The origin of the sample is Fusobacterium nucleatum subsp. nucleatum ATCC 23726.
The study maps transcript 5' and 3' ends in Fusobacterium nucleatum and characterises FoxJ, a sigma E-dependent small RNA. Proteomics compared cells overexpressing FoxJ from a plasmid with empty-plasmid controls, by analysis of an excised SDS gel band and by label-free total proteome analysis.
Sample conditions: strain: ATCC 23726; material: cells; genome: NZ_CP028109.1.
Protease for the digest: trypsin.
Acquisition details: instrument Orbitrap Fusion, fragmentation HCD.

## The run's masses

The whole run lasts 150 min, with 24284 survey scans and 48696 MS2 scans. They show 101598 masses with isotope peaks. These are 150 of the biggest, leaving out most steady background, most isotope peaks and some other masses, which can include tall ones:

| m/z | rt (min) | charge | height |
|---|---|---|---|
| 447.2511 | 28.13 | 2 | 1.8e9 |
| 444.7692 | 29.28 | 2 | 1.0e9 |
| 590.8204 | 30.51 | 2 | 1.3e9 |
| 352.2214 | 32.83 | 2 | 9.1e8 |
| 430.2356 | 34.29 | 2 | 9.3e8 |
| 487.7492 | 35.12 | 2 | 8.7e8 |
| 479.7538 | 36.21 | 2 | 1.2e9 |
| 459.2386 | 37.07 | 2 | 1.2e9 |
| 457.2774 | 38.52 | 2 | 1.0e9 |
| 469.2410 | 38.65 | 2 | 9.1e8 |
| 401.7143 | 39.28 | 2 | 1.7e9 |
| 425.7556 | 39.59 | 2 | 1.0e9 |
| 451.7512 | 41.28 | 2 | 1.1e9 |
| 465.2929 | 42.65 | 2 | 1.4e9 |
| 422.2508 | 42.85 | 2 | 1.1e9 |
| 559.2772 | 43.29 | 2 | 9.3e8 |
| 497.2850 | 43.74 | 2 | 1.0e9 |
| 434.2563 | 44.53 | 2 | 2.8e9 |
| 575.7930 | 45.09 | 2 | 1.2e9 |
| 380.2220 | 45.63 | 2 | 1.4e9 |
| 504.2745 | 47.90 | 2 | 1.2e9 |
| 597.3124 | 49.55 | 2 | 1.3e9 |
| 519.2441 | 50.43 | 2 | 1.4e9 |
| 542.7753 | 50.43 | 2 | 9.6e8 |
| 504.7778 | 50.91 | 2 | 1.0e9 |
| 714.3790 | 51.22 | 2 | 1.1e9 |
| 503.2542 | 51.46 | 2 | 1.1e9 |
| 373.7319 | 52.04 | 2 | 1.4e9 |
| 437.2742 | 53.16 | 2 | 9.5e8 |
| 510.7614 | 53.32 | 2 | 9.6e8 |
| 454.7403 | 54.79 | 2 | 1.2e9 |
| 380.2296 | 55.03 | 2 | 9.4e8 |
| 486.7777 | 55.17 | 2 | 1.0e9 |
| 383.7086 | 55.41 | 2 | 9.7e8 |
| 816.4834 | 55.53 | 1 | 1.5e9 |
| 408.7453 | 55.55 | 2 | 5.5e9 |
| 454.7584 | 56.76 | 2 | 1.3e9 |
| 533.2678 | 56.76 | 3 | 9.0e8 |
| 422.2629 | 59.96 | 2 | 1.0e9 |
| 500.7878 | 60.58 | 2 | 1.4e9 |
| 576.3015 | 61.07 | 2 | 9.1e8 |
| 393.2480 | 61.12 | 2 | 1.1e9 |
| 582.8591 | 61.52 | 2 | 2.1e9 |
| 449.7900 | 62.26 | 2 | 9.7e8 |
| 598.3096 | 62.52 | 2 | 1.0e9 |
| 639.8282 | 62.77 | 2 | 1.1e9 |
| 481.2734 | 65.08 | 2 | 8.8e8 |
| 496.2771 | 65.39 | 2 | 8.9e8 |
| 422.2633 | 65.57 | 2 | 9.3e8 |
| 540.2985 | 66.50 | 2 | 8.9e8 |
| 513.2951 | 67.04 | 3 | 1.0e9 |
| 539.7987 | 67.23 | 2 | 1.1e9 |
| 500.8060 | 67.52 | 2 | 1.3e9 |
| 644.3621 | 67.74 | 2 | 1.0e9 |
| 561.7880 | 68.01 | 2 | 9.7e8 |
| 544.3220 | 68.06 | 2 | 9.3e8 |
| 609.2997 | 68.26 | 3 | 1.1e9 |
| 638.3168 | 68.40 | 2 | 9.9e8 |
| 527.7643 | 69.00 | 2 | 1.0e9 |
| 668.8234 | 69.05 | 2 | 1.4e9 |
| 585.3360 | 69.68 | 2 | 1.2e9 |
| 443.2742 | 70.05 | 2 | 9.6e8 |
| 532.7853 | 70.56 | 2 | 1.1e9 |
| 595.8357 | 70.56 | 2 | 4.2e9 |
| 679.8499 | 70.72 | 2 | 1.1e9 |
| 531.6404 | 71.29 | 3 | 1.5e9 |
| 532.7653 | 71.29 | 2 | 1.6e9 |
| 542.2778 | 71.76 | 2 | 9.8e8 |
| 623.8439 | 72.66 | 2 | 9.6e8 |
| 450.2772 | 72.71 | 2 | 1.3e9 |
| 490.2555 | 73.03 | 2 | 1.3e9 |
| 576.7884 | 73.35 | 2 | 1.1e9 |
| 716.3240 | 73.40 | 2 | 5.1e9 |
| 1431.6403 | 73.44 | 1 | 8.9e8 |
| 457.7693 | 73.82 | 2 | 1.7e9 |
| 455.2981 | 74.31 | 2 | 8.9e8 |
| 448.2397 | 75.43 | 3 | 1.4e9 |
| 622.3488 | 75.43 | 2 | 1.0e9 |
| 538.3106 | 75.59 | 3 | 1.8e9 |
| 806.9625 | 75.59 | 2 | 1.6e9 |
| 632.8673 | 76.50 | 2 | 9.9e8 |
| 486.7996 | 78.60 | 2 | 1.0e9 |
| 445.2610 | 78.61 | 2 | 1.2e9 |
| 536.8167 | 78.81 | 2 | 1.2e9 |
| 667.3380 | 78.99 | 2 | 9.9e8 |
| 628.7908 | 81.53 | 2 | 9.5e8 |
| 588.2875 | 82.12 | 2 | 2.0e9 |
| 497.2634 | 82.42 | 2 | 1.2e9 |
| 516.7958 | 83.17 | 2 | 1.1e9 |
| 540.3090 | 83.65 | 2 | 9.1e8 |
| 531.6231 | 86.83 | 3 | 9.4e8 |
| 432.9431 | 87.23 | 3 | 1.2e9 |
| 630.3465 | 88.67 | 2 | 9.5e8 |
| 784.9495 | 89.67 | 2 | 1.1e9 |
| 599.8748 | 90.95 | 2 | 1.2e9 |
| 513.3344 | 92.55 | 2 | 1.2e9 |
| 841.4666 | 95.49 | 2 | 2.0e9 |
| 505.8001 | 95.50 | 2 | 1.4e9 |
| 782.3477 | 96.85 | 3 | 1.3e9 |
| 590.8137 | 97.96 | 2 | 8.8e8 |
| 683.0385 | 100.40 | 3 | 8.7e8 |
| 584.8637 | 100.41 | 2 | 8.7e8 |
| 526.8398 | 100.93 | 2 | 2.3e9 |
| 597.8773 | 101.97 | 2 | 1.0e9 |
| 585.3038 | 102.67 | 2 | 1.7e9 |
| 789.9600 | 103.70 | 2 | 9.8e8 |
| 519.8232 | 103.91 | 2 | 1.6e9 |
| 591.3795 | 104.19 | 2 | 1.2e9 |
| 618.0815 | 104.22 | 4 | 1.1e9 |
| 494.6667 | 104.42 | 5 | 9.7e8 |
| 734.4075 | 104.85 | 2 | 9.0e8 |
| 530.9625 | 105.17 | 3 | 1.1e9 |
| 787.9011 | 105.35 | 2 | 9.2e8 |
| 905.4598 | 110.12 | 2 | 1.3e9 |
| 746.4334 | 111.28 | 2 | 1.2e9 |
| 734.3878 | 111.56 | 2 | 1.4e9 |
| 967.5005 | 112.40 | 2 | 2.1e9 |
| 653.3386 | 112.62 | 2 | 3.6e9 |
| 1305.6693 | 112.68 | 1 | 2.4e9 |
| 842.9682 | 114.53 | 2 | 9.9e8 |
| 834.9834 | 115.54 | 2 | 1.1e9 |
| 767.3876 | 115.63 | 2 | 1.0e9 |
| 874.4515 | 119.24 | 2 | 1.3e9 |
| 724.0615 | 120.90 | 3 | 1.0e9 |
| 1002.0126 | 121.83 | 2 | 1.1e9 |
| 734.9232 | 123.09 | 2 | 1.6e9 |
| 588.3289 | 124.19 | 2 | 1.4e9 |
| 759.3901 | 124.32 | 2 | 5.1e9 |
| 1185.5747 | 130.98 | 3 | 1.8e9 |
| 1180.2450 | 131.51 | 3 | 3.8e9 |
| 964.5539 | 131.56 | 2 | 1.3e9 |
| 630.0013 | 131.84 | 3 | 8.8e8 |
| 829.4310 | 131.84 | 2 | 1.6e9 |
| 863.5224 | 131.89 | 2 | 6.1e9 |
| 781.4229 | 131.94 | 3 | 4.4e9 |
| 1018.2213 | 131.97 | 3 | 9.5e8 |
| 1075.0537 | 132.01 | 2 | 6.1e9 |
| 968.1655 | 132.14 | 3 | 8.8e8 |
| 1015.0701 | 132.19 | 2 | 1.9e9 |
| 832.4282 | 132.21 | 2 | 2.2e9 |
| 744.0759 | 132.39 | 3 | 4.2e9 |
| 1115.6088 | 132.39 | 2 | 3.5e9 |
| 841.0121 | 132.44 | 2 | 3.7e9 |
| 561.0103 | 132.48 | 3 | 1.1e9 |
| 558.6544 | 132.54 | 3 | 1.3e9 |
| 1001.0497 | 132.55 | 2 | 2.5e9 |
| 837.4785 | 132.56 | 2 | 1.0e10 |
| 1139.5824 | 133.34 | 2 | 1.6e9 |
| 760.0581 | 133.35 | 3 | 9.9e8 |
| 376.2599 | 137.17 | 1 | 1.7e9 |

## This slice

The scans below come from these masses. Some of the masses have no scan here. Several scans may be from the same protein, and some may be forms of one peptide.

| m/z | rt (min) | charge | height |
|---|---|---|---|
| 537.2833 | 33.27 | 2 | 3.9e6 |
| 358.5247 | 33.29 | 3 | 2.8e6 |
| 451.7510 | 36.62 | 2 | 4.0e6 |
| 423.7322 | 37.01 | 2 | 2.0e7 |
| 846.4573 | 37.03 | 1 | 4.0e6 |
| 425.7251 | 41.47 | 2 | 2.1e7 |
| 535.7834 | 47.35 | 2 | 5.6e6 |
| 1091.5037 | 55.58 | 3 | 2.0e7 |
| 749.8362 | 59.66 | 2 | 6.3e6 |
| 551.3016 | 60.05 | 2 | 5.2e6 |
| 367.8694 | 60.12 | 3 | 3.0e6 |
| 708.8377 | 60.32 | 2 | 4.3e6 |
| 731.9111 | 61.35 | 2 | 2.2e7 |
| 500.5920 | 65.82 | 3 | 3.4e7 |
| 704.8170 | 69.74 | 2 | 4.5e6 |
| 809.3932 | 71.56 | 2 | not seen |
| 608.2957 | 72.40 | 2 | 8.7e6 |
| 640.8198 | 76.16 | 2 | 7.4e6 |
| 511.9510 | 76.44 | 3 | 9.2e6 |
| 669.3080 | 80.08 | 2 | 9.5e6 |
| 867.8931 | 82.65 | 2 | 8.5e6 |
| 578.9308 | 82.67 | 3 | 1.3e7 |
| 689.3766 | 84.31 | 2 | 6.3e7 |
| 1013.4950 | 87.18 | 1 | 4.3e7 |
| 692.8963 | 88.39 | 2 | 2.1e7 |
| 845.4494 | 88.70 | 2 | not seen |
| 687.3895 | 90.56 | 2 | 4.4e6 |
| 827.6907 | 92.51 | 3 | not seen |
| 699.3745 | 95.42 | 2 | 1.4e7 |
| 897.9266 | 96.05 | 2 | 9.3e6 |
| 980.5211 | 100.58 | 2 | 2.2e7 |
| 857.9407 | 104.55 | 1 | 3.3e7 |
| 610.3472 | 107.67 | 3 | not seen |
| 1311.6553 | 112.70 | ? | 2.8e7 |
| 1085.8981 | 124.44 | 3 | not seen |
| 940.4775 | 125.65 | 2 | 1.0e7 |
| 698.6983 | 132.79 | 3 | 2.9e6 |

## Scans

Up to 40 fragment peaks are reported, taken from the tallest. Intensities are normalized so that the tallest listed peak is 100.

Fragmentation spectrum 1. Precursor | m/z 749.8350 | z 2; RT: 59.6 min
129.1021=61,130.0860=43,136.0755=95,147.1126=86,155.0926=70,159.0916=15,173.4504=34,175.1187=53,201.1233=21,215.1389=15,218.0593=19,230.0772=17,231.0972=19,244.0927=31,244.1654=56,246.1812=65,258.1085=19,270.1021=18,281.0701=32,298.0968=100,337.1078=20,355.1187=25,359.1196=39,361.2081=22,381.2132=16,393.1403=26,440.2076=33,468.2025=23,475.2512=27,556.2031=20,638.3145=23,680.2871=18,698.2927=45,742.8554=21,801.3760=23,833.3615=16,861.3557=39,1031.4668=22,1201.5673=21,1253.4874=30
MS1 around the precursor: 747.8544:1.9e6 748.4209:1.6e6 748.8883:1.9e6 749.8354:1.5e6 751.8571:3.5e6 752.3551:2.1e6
Fragment annotation:
mz,ion
129.1021,y1-H2O
130.0860,y1-NH3
136.0755,Y immonium
147.1126,y1
215.1389,internal IT
218.0593,internal C[Carbamidomethyl]G
230.0772,internal ND
231.0972,internal TE
246.1812,y2
270.1021,a2
298.0968,b2
337.1078,b3-H2O
355.1187,b3
361.2081,y3
393.1403,internal YND
440.2076,a4
468.2025,b4
475.2512,y4
556.2031,internal YYND
638.3145,y5
680.2871,b6-H2O
698.2927,b6
801.3760,y6
833.3615,a7
861.3557,b7
1031.4668,y8
1201.5673,y10
1253.4874,b10
Peptide matches:
  HC[Carbamidomethyl]GITEYYNDVK 0.99

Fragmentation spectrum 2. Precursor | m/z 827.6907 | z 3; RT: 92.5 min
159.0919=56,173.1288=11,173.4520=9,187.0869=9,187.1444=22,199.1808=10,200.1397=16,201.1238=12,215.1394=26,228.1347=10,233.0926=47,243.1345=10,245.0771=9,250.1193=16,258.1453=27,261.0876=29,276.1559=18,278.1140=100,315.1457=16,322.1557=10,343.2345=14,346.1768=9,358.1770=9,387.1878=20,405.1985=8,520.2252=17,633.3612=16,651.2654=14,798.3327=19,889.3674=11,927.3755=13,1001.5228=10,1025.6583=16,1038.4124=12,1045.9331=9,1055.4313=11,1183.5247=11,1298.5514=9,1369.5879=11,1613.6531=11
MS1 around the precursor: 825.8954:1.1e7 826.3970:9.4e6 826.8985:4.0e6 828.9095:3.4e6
Fragment annotation:
mz,ion
159.0919,W immonium
200.1397,internal NI-CO
228.1347,internal NI
245.0771,internal DE
250.1193,a2
258.1453,y2-H2O
261.0876,b2-NH3
276.1559,y2
278.1140,b2
315.1457,internal GAW
387.1878,y3-H2O
405.1985,y3
520.2252,y4
651.2654,y5
798.3327,y6
927.3755,y7
1038.4124,y8-NH3
1045.9331,y17^2
1055.4313,y8
1369.5879,y11
1613.6531,y13
Peptide matches:
  YNIGAWYDEADKQEFMDEEK 0.99

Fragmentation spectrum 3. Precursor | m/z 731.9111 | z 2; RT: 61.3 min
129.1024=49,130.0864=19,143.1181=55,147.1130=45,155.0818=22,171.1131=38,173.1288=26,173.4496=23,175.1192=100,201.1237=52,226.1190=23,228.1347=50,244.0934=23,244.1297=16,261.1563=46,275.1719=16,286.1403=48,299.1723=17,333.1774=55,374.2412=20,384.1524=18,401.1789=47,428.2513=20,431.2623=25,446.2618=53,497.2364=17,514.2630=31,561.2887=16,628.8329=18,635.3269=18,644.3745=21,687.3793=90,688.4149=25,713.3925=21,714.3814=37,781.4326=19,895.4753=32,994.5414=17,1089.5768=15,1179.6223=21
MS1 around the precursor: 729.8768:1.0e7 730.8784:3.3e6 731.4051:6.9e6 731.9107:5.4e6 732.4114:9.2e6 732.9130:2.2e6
Fragment annotation:
mz,ion
129.1024,y1-H2O
130.0864,y1-NH3
143.1181,a2
147.1130,y1
171.1131,b2
244.1297,y2-NH3
261.1563,y2
299.1723,internal INA
374.2412,y3
431.2623,y4
644.3745,y6
781.4326,y7
895.4753,y8
994.5414,y9
1089.5768,b11
1179.6223,y11
Peptide matches:
  GIINAVNHNVGINK 0.99

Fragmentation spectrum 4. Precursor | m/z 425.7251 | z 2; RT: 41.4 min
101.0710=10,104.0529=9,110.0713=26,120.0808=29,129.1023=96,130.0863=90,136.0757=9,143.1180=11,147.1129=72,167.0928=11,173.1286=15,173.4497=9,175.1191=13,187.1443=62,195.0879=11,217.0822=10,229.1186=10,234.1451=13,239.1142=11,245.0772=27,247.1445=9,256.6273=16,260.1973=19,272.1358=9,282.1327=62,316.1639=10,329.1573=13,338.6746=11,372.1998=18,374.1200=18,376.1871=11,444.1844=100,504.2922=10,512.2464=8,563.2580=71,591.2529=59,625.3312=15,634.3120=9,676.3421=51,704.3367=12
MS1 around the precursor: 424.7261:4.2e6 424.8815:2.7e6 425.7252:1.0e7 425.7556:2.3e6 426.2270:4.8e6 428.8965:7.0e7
Fragment annotation:
mz,ion
120.0808,F immonium
129.1023,y1-H2O
130.0863,y1-NH3
147.1129,y1
260.1973,y2
329.1573,b3
376.1871,internal DFL
444.1844,b4
563.2580,a5
591.2529,b5
676.3421,a6
704.3367,b6
Peptide matches:
  GDRDFLK 0.95

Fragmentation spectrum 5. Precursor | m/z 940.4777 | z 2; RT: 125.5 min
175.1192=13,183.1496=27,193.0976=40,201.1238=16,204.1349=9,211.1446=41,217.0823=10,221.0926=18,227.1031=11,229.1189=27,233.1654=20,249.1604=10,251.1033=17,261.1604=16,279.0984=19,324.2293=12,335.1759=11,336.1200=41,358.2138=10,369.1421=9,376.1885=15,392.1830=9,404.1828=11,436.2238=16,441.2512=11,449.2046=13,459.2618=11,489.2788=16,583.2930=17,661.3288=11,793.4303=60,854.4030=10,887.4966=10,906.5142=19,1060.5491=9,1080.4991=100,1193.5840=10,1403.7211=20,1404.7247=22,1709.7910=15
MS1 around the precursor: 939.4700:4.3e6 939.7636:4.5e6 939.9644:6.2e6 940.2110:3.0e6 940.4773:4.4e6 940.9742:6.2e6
Fragment annotation:
mz,ion
175.1192,y1
233.1654,a2
261.1604,b2
324.2293,internal PLI
376.1885,b3
854.4030,y6
1080.4991,y8
1193.5840,y9
1403.7211,y11
1404.7247,y11+i
Peptide matches:
  LFDTPLIPEVC[Carbamidomethyl]IC[Carbamidomethyl]FR 0.99

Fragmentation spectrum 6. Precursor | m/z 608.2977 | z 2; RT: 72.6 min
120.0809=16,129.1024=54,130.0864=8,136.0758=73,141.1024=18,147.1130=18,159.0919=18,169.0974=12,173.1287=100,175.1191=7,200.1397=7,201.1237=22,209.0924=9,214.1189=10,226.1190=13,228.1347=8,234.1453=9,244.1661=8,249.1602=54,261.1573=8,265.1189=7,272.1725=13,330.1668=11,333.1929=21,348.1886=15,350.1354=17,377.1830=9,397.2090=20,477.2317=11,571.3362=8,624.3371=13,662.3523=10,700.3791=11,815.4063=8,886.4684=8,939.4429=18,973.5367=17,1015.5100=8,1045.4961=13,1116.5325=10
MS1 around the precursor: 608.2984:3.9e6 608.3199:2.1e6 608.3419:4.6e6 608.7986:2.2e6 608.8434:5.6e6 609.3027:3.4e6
Fragment annotation:
mz,ion
120.0809,F immonium
129.1024,y1-H2O
130.0864,y1-NH3
136.0758,Y immonium
147.1130,y1
249.1602,a2
261.1573,y2
348.1886,y3
350.1354,internal SDF
477.2317,y4
939.4429,y8
Peptide matches:
  YISDFIESNK 0.99
Further peaks fit a co-eluting peptide: SIEYVNIYSK [z=2] - b2 201.1237, y2 234.1453, b3 330.1668, y3 397.2090, y5 624.3371, y7 886.4684, y8 1015.5100

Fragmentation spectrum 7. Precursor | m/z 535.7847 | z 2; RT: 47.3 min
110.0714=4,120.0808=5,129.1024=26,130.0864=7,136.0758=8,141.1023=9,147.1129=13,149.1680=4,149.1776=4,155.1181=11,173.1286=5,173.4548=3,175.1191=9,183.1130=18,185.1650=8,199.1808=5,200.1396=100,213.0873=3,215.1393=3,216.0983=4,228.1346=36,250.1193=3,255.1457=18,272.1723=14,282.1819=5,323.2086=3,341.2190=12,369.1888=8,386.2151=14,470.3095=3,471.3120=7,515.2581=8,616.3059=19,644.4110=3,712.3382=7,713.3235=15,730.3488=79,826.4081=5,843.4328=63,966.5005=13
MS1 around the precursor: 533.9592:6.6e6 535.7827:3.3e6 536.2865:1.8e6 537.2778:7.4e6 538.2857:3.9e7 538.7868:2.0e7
Fragment annotation:
mz,ion
175.1191,y1
200.1396,a2
216.0983,internal NT
228.1346,b2
255.1457,y2-NH3
272.1723,y2
323.2086,b3-H2O
341.2190,b3
369.1888,y3-NH3
386.2151,y3
515.2581,y4
616.3059,y5
712.3382,y6-H2O
713.3235,y6-NH3
730.3488,y6
826.4081,y7-NH3
843.4328,y7
Peptide matches:
  NLINTENPR 0.99

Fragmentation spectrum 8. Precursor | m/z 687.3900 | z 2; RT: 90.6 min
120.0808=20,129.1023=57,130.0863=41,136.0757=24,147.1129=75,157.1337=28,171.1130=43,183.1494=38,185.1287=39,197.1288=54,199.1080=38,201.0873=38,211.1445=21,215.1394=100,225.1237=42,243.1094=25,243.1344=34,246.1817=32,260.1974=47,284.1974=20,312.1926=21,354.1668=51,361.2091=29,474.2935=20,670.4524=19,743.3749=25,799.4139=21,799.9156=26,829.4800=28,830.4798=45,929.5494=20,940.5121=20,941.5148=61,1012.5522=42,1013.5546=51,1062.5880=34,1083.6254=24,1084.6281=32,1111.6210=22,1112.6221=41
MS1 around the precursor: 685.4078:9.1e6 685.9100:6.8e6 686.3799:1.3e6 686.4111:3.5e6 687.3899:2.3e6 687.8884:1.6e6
Fragment annotation:
mz,ion
129.1023,y1-H2O
130.0863,y1-NH3
147.1129,y1
171.1130,a2
199.1080,b2
260.1974,y2
284.1974,a3
312.1926,b3
670.4524,y6
1062.5880,y10
Peptide matches:
  TPLSSMSPTIVLK 0.90

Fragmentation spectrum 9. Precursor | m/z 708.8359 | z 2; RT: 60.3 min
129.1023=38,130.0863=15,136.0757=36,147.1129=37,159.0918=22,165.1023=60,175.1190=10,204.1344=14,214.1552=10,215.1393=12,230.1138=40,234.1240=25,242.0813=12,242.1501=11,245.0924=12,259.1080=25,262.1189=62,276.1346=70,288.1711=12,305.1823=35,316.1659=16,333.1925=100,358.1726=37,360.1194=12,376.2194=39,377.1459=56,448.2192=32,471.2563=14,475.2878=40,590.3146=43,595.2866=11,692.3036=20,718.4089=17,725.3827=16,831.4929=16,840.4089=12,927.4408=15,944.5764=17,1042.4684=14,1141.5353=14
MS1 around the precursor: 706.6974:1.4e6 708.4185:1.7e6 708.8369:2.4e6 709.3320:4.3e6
Fragment annotation:
mz,ion
129.1023,y1-H2O
130.0863,y1-NH3
136.0757,Y immonium
147.1129,y1
204.1344,y2
230.1138,internal ATG
259.1080,b2-NH3
276.1346,b2
305.1823,y3
358.1726,b3-NH3
376.2194,y4
475.2878,y5
725.3827,y7
840.4089,y8
927.4408,y9
1042.4684,y10
1141.5353,y11
Peptide matches:
  FQVDSN[Deamidated]SYVATGK 0.99

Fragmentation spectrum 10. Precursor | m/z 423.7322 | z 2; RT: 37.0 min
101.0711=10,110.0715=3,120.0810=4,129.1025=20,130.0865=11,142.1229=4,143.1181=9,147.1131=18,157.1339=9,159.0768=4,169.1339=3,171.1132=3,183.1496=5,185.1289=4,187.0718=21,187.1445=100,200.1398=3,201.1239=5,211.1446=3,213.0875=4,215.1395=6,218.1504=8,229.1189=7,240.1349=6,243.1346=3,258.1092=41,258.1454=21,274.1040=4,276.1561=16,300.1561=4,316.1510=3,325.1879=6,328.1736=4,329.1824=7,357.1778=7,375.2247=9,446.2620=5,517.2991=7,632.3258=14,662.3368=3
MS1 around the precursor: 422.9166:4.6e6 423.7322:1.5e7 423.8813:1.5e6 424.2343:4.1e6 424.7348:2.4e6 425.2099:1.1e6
Fragment annotation:
mz,ion
129.1025,y1-H2O
130.0865,y1-NH3
143.1181,internal AV-CO
147.1131,y1
159.0768,internal DA-CO
171.1132,internal AV
187.0718,internal DA
187.1445,a2
201.1239,internal LD-CO
215.1395,b2
229.1189,internal LD
258.1092,internal DAA
258.1454,y2-H2O
276.1561,y2
300.1561,internal LDA
357.1778,internal DAAV
375.2247,y3
446.2620,y4
517.2991,y5
632.3258,y6
Peptide matches:
  TLDAAVEK 0.99

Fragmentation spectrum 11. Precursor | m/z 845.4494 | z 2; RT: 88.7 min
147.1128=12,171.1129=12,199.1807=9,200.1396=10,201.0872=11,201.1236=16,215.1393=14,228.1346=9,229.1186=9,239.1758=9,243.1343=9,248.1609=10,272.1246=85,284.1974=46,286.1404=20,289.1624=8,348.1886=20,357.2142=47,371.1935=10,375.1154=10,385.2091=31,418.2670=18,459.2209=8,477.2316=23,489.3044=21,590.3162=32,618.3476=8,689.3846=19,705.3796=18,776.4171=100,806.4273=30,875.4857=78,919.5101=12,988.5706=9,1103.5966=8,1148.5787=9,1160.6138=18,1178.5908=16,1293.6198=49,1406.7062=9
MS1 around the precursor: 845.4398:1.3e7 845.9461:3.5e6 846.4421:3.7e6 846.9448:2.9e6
Fragment annotation:
mz,ion
147.1128,y1
171.1129,b2
248.1609,y2
284.1974,b3
286.1404,internal IN[Deamidated]G
371.1935,internal EAGL
375.1154,internal N[Deamidated]GSD
418.2670,y4
489.3044,y5
618.3476,y6
705.3796,y7
806.4273,y8
919.5101,y9
1178.5908,y12
1293.6198,y13
1406.7062,y14
Peptide matches:
  LGIIN[Deamidated]GSDITSEAGLTK 0.90

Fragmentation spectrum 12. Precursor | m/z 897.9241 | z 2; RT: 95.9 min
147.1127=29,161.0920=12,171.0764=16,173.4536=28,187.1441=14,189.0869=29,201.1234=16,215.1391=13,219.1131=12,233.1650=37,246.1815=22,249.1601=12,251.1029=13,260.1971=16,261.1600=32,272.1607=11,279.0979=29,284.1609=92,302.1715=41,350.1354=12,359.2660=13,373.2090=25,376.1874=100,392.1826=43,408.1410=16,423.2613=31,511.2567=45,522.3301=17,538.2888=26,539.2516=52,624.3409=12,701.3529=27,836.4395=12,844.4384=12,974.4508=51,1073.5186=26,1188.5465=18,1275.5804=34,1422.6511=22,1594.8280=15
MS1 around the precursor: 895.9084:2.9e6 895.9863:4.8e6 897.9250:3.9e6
Fragment annotation:
mz,ion
147.1127,y1
161.0920,a2
171.0764,b2-H2O
189.0869,b2
201.1234,internal SL
219.1131,internal AF
251.1029,internal YD-CO
260.1971,y2
272.1607,internal SLA
279.0979,internal YD
284.1609,b3-H2O
302.1715,b3
350.1354,internal FSD
373.2090,b4
392.1826,internal DYL
408.1410,internal EYD
423.2613,y3
538.2888,y4
701.3529,y5
974.4508,y8
1073.5186,y9
1188.5465,y10
1275.5804,y11
1422.6511,y12
Peptide matches:
  TSLAFSDVGSEYDYLK 0.99

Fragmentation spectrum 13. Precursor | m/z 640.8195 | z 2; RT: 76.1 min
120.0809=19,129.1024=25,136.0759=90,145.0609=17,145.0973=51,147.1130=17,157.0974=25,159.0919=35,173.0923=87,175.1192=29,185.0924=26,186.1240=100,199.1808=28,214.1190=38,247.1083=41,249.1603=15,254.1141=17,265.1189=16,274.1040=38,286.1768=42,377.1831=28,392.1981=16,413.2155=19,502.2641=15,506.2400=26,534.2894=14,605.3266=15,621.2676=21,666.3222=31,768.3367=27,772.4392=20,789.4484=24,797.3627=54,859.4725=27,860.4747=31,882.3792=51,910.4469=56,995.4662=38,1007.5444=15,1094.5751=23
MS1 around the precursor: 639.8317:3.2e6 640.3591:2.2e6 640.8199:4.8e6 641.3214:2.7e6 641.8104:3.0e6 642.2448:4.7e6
Fragment annotation:
mz,ion
120.0809,F immonium
129.1024,y1-H2O
145.0973,a2
147.1130,y1
173.0923,b2
286.1768,b3
392.1981,y3
506.2400,y4
621.2676,y5
768.3367,y6
882.3792,y7
995.4662,y8
Peptide matches:
  TAIINFDNNMK 0.99
Further peaks fit a co-eluting peptide: SGEVLMFENTR [z=2] - b2 145.0609, y1 175.1192, b3 274.1040, y5 666.3222, y6 797.3627, y7 910.4469

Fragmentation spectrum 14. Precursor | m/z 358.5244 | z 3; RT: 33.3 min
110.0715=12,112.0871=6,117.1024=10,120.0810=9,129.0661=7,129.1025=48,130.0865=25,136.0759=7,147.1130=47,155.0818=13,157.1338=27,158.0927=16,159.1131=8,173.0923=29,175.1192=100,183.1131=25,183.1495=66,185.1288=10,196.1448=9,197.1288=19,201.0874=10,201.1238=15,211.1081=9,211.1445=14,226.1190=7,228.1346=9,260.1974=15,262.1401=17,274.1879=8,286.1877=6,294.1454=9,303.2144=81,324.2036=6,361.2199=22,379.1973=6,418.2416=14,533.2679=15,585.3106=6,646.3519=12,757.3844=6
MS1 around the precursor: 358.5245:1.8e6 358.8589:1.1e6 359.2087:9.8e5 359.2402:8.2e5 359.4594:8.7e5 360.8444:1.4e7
Fragment annotation:
mz,ion
112.0871,R-NH3 immonium
158.0927,y1-NH3
173.0923,a2
175.1192,y1
201.0874,b2
286.1877,y2-NH3
303.2144,y2
379.1973,y6-NH3^2
418.2416,y3
533.2679,y4
646.3519,y5
757.3844,y6-NH3
Peptide matches:
  AEVQIDDKR 0.99

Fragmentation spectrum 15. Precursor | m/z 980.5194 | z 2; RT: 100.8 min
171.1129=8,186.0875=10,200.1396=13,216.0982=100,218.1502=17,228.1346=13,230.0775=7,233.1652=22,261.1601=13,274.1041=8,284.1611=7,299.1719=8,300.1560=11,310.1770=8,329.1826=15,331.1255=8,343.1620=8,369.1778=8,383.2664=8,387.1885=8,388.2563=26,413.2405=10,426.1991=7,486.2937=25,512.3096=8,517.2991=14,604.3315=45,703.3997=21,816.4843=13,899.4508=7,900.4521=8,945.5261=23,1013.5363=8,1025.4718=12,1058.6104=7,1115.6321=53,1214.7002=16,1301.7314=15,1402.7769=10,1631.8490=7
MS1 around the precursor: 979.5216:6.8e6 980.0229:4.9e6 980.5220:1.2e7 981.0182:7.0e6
Fragment annotation:
mz,ion
171.1129,internal GI
200.1396,y2-H2O
216.0982,b2
218.1502,y2
228.1346,internal NI
230.0775,internal ND
274.1041,internal SEG
300.1560,internal GIE
329.1826,b3
331.1255,internal NDT
343.1620,internal IND
387.1885,internal SEGI
388.2563,y4
413.2405,internal GIEI
426.1991,b4-NH3
517.2991,y5
604.3315,y6
703.3997,y7
816.4843,y8
945.5261,y9
1058.6104,y10
1115.6321,y11
1214.7002,y12
1301.7314,y13
1402.7769,y14
1631.8490,y16
Peptide matches:
  TNINDTSVGIEIVSEGIAK 0.99

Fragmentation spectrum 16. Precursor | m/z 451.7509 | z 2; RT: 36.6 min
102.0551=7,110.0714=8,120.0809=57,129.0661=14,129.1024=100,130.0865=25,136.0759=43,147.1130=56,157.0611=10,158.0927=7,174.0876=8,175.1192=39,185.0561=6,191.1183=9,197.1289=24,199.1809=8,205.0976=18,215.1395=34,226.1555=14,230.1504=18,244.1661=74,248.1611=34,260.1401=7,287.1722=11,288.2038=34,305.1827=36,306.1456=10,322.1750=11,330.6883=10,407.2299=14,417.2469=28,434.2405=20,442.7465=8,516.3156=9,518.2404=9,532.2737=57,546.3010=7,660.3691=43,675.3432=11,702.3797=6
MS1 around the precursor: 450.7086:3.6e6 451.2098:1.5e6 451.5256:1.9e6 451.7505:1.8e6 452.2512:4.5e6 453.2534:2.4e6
Fragment annotation:
mz,ion
102.0551,a1
158.0927,y1-NH3
175.1192,y1
215.1395,a2
288.2038,y2
322.1750,y5-NH3^2
330.6883,y5^2
417.2469,y3
442.7465,p-H2O^2
532.2737,y4
660.3691,y5
Peptide matches:
  EIKDELR 0.99

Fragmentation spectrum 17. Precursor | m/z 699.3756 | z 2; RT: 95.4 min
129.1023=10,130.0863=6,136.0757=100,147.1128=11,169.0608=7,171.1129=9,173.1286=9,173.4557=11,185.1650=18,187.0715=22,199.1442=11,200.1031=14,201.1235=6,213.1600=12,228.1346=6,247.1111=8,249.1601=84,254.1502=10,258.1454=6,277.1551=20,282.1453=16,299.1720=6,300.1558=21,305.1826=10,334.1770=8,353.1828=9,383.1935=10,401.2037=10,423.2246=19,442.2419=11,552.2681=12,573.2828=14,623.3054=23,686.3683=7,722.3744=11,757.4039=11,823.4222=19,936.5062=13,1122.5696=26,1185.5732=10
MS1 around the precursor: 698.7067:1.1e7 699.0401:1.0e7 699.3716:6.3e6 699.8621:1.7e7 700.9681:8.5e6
Fragment annotation: none made
Peptide matches: no confident match
Several fragments fit a peptide of similar m/z: YLGELTVAEFEK [z=2] - y1 147.1128, b2 277.1551, b3 334.1770, y3 423.2246, y4 552.2681, y5 623.3054, y6 722.3744, y7 823.4222, y8 936.5062, y10 1122.5696

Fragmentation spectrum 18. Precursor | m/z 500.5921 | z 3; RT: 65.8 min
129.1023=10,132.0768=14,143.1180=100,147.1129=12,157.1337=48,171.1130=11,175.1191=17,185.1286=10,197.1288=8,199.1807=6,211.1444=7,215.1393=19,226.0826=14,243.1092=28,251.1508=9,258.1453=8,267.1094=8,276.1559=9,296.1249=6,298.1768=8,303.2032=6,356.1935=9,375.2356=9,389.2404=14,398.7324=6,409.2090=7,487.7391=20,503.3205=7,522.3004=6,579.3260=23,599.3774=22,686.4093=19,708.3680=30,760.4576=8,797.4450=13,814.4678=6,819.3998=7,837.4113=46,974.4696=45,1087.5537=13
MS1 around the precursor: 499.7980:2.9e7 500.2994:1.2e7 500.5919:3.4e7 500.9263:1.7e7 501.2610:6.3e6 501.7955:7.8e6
Fragment annotation:
mz,ion
143.1180,a2
171.1130,b2
175.1191,y1
243.1092,internal NQ
251.1508,internal LH
267.1094,internal HE
356.1935,internal INQ
375.2356,y3
487.7391,y8^2
522.3004,y4
579.3260,y5
708.3680,y6
819.3998,y7-H2O
837.4113,y7
974.4696,y8
1087.5537,y9
Peptide matches:
  GINQLHEEGFTVR 0.99

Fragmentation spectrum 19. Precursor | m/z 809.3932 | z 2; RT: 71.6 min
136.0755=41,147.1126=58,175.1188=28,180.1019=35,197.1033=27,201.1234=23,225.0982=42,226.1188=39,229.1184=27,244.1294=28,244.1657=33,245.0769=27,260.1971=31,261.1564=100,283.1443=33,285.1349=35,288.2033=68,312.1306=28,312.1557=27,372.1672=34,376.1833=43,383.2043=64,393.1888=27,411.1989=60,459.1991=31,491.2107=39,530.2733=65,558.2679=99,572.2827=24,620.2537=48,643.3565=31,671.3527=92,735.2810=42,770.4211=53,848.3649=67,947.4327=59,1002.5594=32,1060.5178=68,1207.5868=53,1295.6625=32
Fragment annotation:
mz,ion
147.1126,y1
197.1033,internal SH-CO
201.1234,internal LD-CO
225.0982,internal SH
229.1184,internal LD
244.1294,y2-NH3
245.0769,internal DE
261.1564,y2
285.1349,internal HF
312.1306,internal SSH
372.1672,internal SHF
376.1833,y3
383.2043,a4
393.1888,b4-H2O
411.1989,b4
459.1991,internal SSHF
491.2107,y4
530.2733,a5
558.2679,b5
620.2537,y5
643.3565,a6
671.3527,b6
735.2810,y6
770.4211,b7
848.3649,y7
947.4327,y8
1060.5178,y9
1207.5868,y10
Peptide matches:
  VSSHFLVLDEDDNK 0.99

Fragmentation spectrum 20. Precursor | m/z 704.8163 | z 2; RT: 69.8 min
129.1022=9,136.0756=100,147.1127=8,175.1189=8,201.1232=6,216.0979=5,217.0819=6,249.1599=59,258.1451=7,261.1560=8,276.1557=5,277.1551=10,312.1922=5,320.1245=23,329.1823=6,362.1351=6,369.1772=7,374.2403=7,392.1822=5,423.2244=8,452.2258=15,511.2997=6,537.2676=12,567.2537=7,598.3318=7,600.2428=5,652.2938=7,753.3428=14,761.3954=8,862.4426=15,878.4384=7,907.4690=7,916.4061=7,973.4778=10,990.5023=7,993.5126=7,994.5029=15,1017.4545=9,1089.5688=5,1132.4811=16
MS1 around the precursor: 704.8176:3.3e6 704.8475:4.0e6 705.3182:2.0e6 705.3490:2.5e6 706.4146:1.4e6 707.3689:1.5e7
Fragment annotation:
mz,ion
129.1022,y1-H2O
136.0756,Y immonium
147.1127,y1
217.0819,internal DT
249.1599,a2
258.1451,y2-H2O
276.1557,y2
277.1551,b2
392.1822,b3
423.2244,y3
537.2676,y4
652.2938,y5
753.3428,y6
916.4061,y7
1017.4545,y8
1132.4811,y9
Peptide matches:
  YLDTYTDNFEK 0.99
Further peaks fit a co-eluting peptide: DGFVQTYSHLGGK [z=2] - y3 261.1560, b3 320.1245, y4 374.2403, y5 511.2997, y6 598.3318, y7 761.3954, y8 862.4426, y9 990.5023, y10 1089.5688

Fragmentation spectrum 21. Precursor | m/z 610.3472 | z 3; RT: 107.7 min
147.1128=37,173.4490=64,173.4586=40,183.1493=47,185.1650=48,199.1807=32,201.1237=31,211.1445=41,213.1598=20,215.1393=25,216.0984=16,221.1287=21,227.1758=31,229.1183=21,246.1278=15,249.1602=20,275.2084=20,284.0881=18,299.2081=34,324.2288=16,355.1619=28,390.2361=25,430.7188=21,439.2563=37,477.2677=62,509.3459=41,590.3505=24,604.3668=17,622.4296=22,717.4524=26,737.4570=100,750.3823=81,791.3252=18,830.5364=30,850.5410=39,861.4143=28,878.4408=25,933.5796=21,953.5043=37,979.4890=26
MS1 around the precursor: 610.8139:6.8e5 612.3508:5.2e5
Fragment annotation:
mz,ion
147.1128,y1
183.1493,internal IP-CO
199.1807,internal IL-CO
201.1237,internal IS
211.1445,internal IP
215.1393,internal IT
227.1758,internal IL
229.1183,internal LD
299.2081,b3
324.2288,internal IPI
390.2361,y4
430.7188,y8-H2O^2
439.2563,internal PILD
477.2677,y5
509.3459,b5
590.3505,y6
622.4296,b6
737.4570,b7
750.3823,y7
850.5410,b8
861.4143,y8-NH3
878.4408,y8
933.5796,b9-H2O
979.4890,y9
Peptide matches:
  KGIPILDITQC[Carbamidomethyl]ISGSVK 0.99

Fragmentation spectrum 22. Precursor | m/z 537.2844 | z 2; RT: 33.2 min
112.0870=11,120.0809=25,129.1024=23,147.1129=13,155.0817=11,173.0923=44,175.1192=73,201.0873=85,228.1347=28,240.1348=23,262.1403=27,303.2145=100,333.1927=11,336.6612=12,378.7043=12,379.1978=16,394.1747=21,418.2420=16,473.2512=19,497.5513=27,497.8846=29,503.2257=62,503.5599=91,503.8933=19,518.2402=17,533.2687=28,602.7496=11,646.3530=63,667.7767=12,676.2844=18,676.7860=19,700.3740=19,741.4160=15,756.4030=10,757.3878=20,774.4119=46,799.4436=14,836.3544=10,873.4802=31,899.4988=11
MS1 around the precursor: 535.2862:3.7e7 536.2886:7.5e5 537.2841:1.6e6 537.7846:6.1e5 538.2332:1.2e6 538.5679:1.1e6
Same neutral mass as scan 14, at another charge and at about the same time. The peaks in common include that scan's b2, y1, y2, y3, y4 and y5.
Fragment annotation:
mz,ion
112.0870,R-NH3 immonium
173.0923,a2
175.1192,y1
201.0873,b2
228.1347,internal VQ
303.2145,y2
378.7043,y6-H2O^2
379.1978,y6-NH3^2
418.2420,y3
533.2687,y4
646.3530,y5
756.4030,y6-H2O
757.3878,y6-NH3
774.4119,y6
873.4802,y7
Peptide matches:
  AEVQIDDKR 0.99

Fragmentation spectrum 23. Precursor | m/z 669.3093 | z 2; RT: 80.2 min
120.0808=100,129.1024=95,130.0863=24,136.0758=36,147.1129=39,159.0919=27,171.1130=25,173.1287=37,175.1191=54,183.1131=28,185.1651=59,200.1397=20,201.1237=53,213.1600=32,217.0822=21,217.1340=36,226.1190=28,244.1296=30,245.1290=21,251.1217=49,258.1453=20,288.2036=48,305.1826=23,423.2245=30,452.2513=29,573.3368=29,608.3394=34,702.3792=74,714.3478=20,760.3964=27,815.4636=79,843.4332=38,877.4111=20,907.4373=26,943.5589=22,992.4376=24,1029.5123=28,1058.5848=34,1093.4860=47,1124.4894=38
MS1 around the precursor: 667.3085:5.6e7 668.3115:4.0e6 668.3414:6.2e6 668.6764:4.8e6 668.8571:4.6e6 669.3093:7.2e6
Fragment annotation:
mz,ion
120.0808,F immonium
129.1024,y1-H2O
130.0863,y1-NH3
136.0758,Y immonium
147.1129,y1
217.1340,a2
245.1290,b2
258.1453,y2-H2O
423.2245,y3
714.3478,y5
877.4111,y6
992.4376,y7
1093.4860,y8
Peptide matches:
  FPTDYYQFEK 0.99
Further peaks fit a co-eluting peptide: MFDKLEEVVAR [z=2] - y1 175.1191, y5 573.3368, y6 702.3792, y7 815.4636, y8 943.5589, y9 1058.5848

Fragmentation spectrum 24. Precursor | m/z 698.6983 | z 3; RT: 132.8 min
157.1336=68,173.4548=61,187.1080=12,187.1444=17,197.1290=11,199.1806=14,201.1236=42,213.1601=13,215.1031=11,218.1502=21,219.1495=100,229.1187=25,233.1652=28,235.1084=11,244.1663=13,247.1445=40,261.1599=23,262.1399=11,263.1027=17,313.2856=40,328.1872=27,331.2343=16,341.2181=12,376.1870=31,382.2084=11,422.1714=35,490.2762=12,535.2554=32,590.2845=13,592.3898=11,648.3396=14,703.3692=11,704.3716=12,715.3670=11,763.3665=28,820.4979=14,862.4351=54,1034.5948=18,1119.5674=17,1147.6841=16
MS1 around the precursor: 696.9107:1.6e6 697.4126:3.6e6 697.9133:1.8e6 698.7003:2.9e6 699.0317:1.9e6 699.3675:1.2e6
Fragment annotation:
mz,ion
262.1399,y2
328.1872,internal VDI
422.1714,y3
535.2554,y4
648.3396,y5
715.3670,b7
763.3665,y6
862.4351,b8
1119.5674,y10
Peptide matches:
  KEDLAASFLGTVVDILC[Carbamidomethyl]DK 0.90

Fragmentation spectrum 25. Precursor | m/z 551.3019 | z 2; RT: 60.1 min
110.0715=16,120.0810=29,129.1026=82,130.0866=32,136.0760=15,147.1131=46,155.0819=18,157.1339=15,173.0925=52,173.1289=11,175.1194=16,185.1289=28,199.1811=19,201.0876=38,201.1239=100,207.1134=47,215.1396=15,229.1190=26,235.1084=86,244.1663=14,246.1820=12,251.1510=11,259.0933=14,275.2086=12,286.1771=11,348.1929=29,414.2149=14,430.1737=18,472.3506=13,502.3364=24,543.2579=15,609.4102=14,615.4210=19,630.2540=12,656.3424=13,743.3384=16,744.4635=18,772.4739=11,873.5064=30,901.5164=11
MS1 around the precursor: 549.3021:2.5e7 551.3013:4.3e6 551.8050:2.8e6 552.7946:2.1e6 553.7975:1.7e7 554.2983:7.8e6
Fragment annotation:
mz,ion
110.0715,H immonium
129.1026,y1-H2O
130.0866,y1-NH3
136.0760,Y immonium
147.1131,y1
173.0925,a2
201.0876,b2
246.1820,y2
414.2149,internal YHL
430.1737,internal EYH
472.3506,y4
543.2579,internal EYHL
609.4102,y5
630.2540,b5
743.3384,b6
772.4739,y6
901.5164,y7
Peptide matches:
  AEEYHLLVK 0.99
Further peaks fit a co-eluting peptide: DLEEIGGLKK [z=2] - b2 229.1190, y2 275.2086, y5 502.3364, y6 615.4210, y7 744.4635, y8 873.5064

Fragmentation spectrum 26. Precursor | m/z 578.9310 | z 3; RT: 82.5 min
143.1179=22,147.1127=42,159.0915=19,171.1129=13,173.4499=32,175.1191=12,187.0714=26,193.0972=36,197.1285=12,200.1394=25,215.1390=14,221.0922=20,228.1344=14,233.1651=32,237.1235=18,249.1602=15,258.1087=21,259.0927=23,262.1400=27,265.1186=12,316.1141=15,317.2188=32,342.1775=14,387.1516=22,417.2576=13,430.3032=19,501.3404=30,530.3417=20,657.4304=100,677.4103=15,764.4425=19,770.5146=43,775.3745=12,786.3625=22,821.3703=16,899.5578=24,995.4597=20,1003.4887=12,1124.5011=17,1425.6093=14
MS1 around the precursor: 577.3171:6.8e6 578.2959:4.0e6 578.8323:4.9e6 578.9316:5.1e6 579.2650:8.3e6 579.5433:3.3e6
Fragment annotation:
mz,ion
147.1127,y1
159.0915,W immonium
193.0972,a2
221.0922,b2
262.1400,y2
786.3625,y12^2
995.4597,y7
Peptide matches:
  YGYEINRFDEWDK 0.90
Further peaks fit a co-eluting peptide: AGEEIGVALGIK [z=2] - b3 258.1087, y3 317.2188, b4 387.1516, y4 430.3032, y5 501.3404, y7 657.4304, y8 770.5146, y9 899.5578

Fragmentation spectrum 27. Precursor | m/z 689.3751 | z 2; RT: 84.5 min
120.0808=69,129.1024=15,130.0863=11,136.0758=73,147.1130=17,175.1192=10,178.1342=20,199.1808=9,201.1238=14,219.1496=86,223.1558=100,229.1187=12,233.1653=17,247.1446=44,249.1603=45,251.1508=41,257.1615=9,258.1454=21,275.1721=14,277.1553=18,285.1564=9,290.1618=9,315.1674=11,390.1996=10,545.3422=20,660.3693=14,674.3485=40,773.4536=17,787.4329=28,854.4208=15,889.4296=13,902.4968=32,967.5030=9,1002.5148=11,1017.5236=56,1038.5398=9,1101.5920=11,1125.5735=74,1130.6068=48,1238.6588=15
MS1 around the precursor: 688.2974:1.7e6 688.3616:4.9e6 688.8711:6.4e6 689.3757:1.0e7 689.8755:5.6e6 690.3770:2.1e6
Fragment annotation:
mz,ion
129.1024,y1-H2O
130.0863,y1-NH3
136.0758,Y immonium
147.1130,y1
249.1603,a2
257.1615,y2-H2O
258.1454,y2-NH3
275.1721,y2
277.1553,b2
285.1564,internal IGN
315.1674,internal NSL
390.1996,y3
674.3485,y6
787.4329,y7
1101.5920,y10
Peptide matches:
  LYNSLIGNLDQK 0.95
Further peaks fit a co-eluting peptide: HISALAYLNMSR [z=2] - y1 175.1192, b2 251.1508, y7 854.4208, y8 967.5030, y9 1038.5398, y10 1125.5735, y11 1238.6588

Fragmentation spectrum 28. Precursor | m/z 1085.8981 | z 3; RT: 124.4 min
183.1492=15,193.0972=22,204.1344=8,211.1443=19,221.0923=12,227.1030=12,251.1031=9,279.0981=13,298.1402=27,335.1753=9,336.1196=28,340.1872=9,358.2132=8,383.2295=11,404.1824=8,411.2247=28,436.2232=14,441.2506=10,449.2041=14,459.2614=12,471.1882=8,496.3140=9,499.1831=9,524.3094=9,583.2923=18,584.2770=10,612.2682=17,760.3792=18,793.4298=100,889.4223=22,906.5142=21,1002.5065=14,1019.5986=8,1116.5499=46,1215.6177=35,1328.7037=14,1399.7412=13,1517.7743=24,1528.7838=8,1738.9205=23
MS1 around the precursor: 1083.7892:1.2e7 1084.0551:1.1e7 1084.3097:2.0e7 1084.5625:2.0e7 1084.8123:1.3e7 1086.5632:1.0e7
Fragment annotation: none made
Peptide matches: none found

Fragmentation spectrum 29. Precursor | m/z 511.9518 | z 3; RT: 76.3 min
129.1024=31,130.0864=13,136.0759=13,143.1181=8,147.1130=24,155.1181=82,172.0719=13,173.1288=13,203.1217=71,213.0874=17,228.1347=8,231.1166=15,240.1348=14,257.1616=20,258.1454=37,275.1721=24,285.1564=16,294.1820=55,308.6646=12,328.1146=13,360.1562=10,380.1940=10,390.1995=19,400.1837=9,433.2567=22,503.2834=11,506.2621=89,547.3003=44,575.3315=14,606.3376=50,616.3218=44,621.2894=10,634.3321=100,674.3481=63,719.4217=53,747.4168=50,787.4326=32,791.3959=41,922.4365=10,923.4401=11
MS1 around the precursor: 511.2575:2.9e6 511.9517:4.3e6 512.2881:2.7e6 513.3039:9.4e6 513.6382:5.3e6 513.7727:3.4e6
Against scan 27, this peptide measures about 156.10 Da heavier. Recurring here: that scan's y1, y2, y3, y6 and y7. Shifted by that mass: that scan's b2 to 433.2567 (b3 here).
Fragment annotation:
mz,ion
129.1024,y1-H2O
130.0864,y1-NH3
136.0759,Y immonium
147.1130,y1
172.0719,internal GN
228.1347,internal NL
257.1616,y2-H2O
258.1454,y2-NH3
275.1721,y2
285.1564,internal IGN
308.6646,b5-H2O^2
390.1995,y3
400.1837,internal GNLD
433.2567,b3
503.2834,y4
547.3003,b4
606.3376,a5
616.3218,b5-H2O
634.3321,b5
674.3481,y6
719.4217,a6
747.4168,b6
787.4326,y7
Peptide matches:
  RLYNSLIGNLDQK 0.99
Further peaks fit a co-eluting peptide: VMGIDPDFK [z=2] - b2 231.1166, y2 294.1820, y4 506.2621, y5 621.2894, y7 791.3959, y8 922.4365

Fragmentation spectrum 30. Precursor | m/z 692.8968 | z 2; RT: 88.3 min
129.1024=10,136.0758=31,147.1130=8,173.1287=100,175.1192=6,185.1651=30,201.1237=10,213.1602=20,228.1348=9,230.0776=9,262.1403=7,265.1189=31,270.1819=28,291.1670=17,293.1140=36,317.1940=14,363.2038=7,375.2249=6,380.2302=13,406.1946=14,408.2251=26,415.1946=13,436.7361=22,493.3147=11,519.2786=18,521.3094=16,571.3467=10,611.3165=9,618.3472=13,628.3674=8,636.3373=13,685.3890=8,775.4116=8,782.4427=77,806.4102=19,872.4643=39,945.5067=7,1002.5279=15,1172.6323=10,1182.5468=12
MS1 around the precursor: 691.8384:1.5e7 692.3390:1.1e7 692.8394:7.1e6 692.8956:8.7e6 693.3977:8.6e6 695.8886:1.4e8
Fragment annotation:
mz,ion
129.1024,y1-H2O
136.0758,Y immonium
147.1130,y1
185.1651,a2
213.1602,b2
228.1348,internal GLG
262.1403,y2
270.1819,b3
375.2249,y3
408.2251,internal PGGPV
521.3094,internal PGGPVI
571.3467,y5
628.3674,y6
685.3890,y7
782.4427,y8
945.5067,y9
1002.5279,y10
1172.6323,y12
Peptide matches:
  VLGLGYPGGPVIDK 0.99

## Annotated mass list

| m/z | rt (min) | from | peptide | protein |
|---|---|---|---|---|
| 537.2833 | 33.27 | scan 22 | AEVQIDDKR | Uncharacterized protein (D5RAV8) |
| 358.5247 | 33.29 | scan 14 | AEVQIDDKR | Uncharacterized protein (D5RAV8) |
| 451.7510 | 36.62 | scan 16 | EIKDELR | amiD |
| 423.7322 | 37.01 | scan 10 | TLDAAVEK | tsaD (or a close relative) |
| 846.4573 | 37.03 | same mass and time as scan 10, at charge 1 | TLDAAVEK | tsaD (or a close relative) |
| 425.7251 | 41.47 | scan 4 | GDRDFLK | tsaD |
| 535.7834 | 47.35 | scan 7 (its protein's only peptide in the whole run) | NLINTENPR | Addiction module toxin, RelE/StbE family (D5RC13) (rests on one peptide) |
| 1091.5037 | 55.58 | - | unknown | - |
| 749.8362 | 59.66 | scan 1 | HC[Carbamidomethyl]GITEYYNDVK | Uncharacterized protein (D5RAV8) |
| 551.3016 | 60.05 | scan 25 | AEEYHLLVK | Uncharacterized protein (D5RAV8) |
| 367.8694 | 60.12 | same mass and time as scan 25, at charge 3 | AEEYHLLVK | Uncharacterized protein (D5RAV8) |
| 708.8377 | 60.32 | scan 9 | FQVDSN[Deamidated]SYVATGK | amiD |
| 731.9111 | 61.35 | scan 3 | GIINAVNHNVGINK | spoVK |
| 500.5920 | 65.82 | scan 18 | GINQLHEEGFTVR | spoVK |
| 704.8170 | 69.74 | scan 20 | YLDTYTDNFEK | Uncharacterized protein (D5RAV8) |
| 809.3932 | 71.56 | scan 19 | VSSHFLVLDEDDNK | amiD |
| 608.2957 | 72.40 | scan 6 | YISDFIESNK | ansB |
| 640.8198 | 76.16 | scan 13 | TAIINFDNNMK | tsaD |
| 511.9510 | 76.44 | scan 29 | RLYNSLIGNLDQK | spoVK |
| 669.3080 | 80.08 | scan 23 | FPTDYYQFEK | ansB |
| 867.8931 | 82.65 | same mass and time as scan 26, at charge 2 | YGYEINRFDEWDK | amiD |
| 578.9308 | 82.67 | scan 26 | YGYEINRFDEWDK | amiD |
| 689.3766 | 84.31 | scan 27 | LYNSLIGNLDQK | spoVK |
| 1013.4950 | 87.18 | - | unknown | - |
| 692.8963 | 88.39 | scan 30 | VLGLGYPGGPVIDK | tsaD |
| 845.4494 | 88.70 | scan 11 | LGIIN[Deamidated]GSDITSEAGLTK | ansB |
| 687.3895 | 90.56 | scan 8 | TPLSSMSPTIVLK | ggt |
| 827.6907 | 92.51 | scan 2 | YNIGAWYDEADKQEFMDEEK | amiD |
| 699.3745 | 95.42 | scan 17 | unknown | - |
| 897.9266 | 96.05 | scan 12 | TSLAFSDVGSEYDYLK | spoVK |
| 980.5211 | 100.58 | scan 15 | TNINDTSVGIEIVSEGIAK | amiD |
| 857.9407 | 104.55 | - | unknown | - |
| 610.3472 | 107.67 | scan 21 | KGIPILDITQC[Carbamidomethyl]ISGSVK | ansB |
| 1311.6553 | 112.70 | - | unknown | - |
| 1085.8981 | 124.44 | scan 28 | unknown | - |
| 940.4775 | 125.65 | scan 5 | LFDTPLIPEVC[Carbamidomethyl]IC[Carbamidomethyl]FR | ansB |
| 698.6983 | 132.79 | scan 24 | KEDLAASFLGTVVDILC[Carbamidomethyl]DK | tsaD |

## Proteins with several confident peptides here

- Scans 1, 14, 20, 22 and 25: 4 peptides of Uncharacterized protein (HMPREF0397_0343, D5RAV8). These scans cover residues 106-116, 221-232, 448-456 and 569-577 of its 597 residues.
- Scans 2, 9, 15, 16, 19 and 26: 6 peptides of N-acetylmuramoyl-L-alanine amidase (amiD, D5RC64). These scans cover residues 50-62, 90-103, 126-144, 215-234, 242-248 and 250-262 of its 301 residues.
- Scans 3, 12, 18, 27 and 29: 5 peptides of ATPase, AAA family (spoVK, D5RFJ7). These scans cover residues 122-135 and 322-363 of its 388 residues.
- Scans 4, 10, 13, 24 and 30: 5 peptides of tRNA N6-adenosine threonylcarbamoyltransferase (tsaD, Q8RFX8). These scans cover residues 171-184, 189-195, 213-223 and 231-257 of its 341 residues. 1 of the peptides could also come from a close relative.
- Scans 5, 6, 11, 21 and 23: 5 peptides of asparaginase (ansB, D5RBI8). These scans cover residues 40-49, 136-150, 223-232, 263-279 and 292-308 of its 336 residues.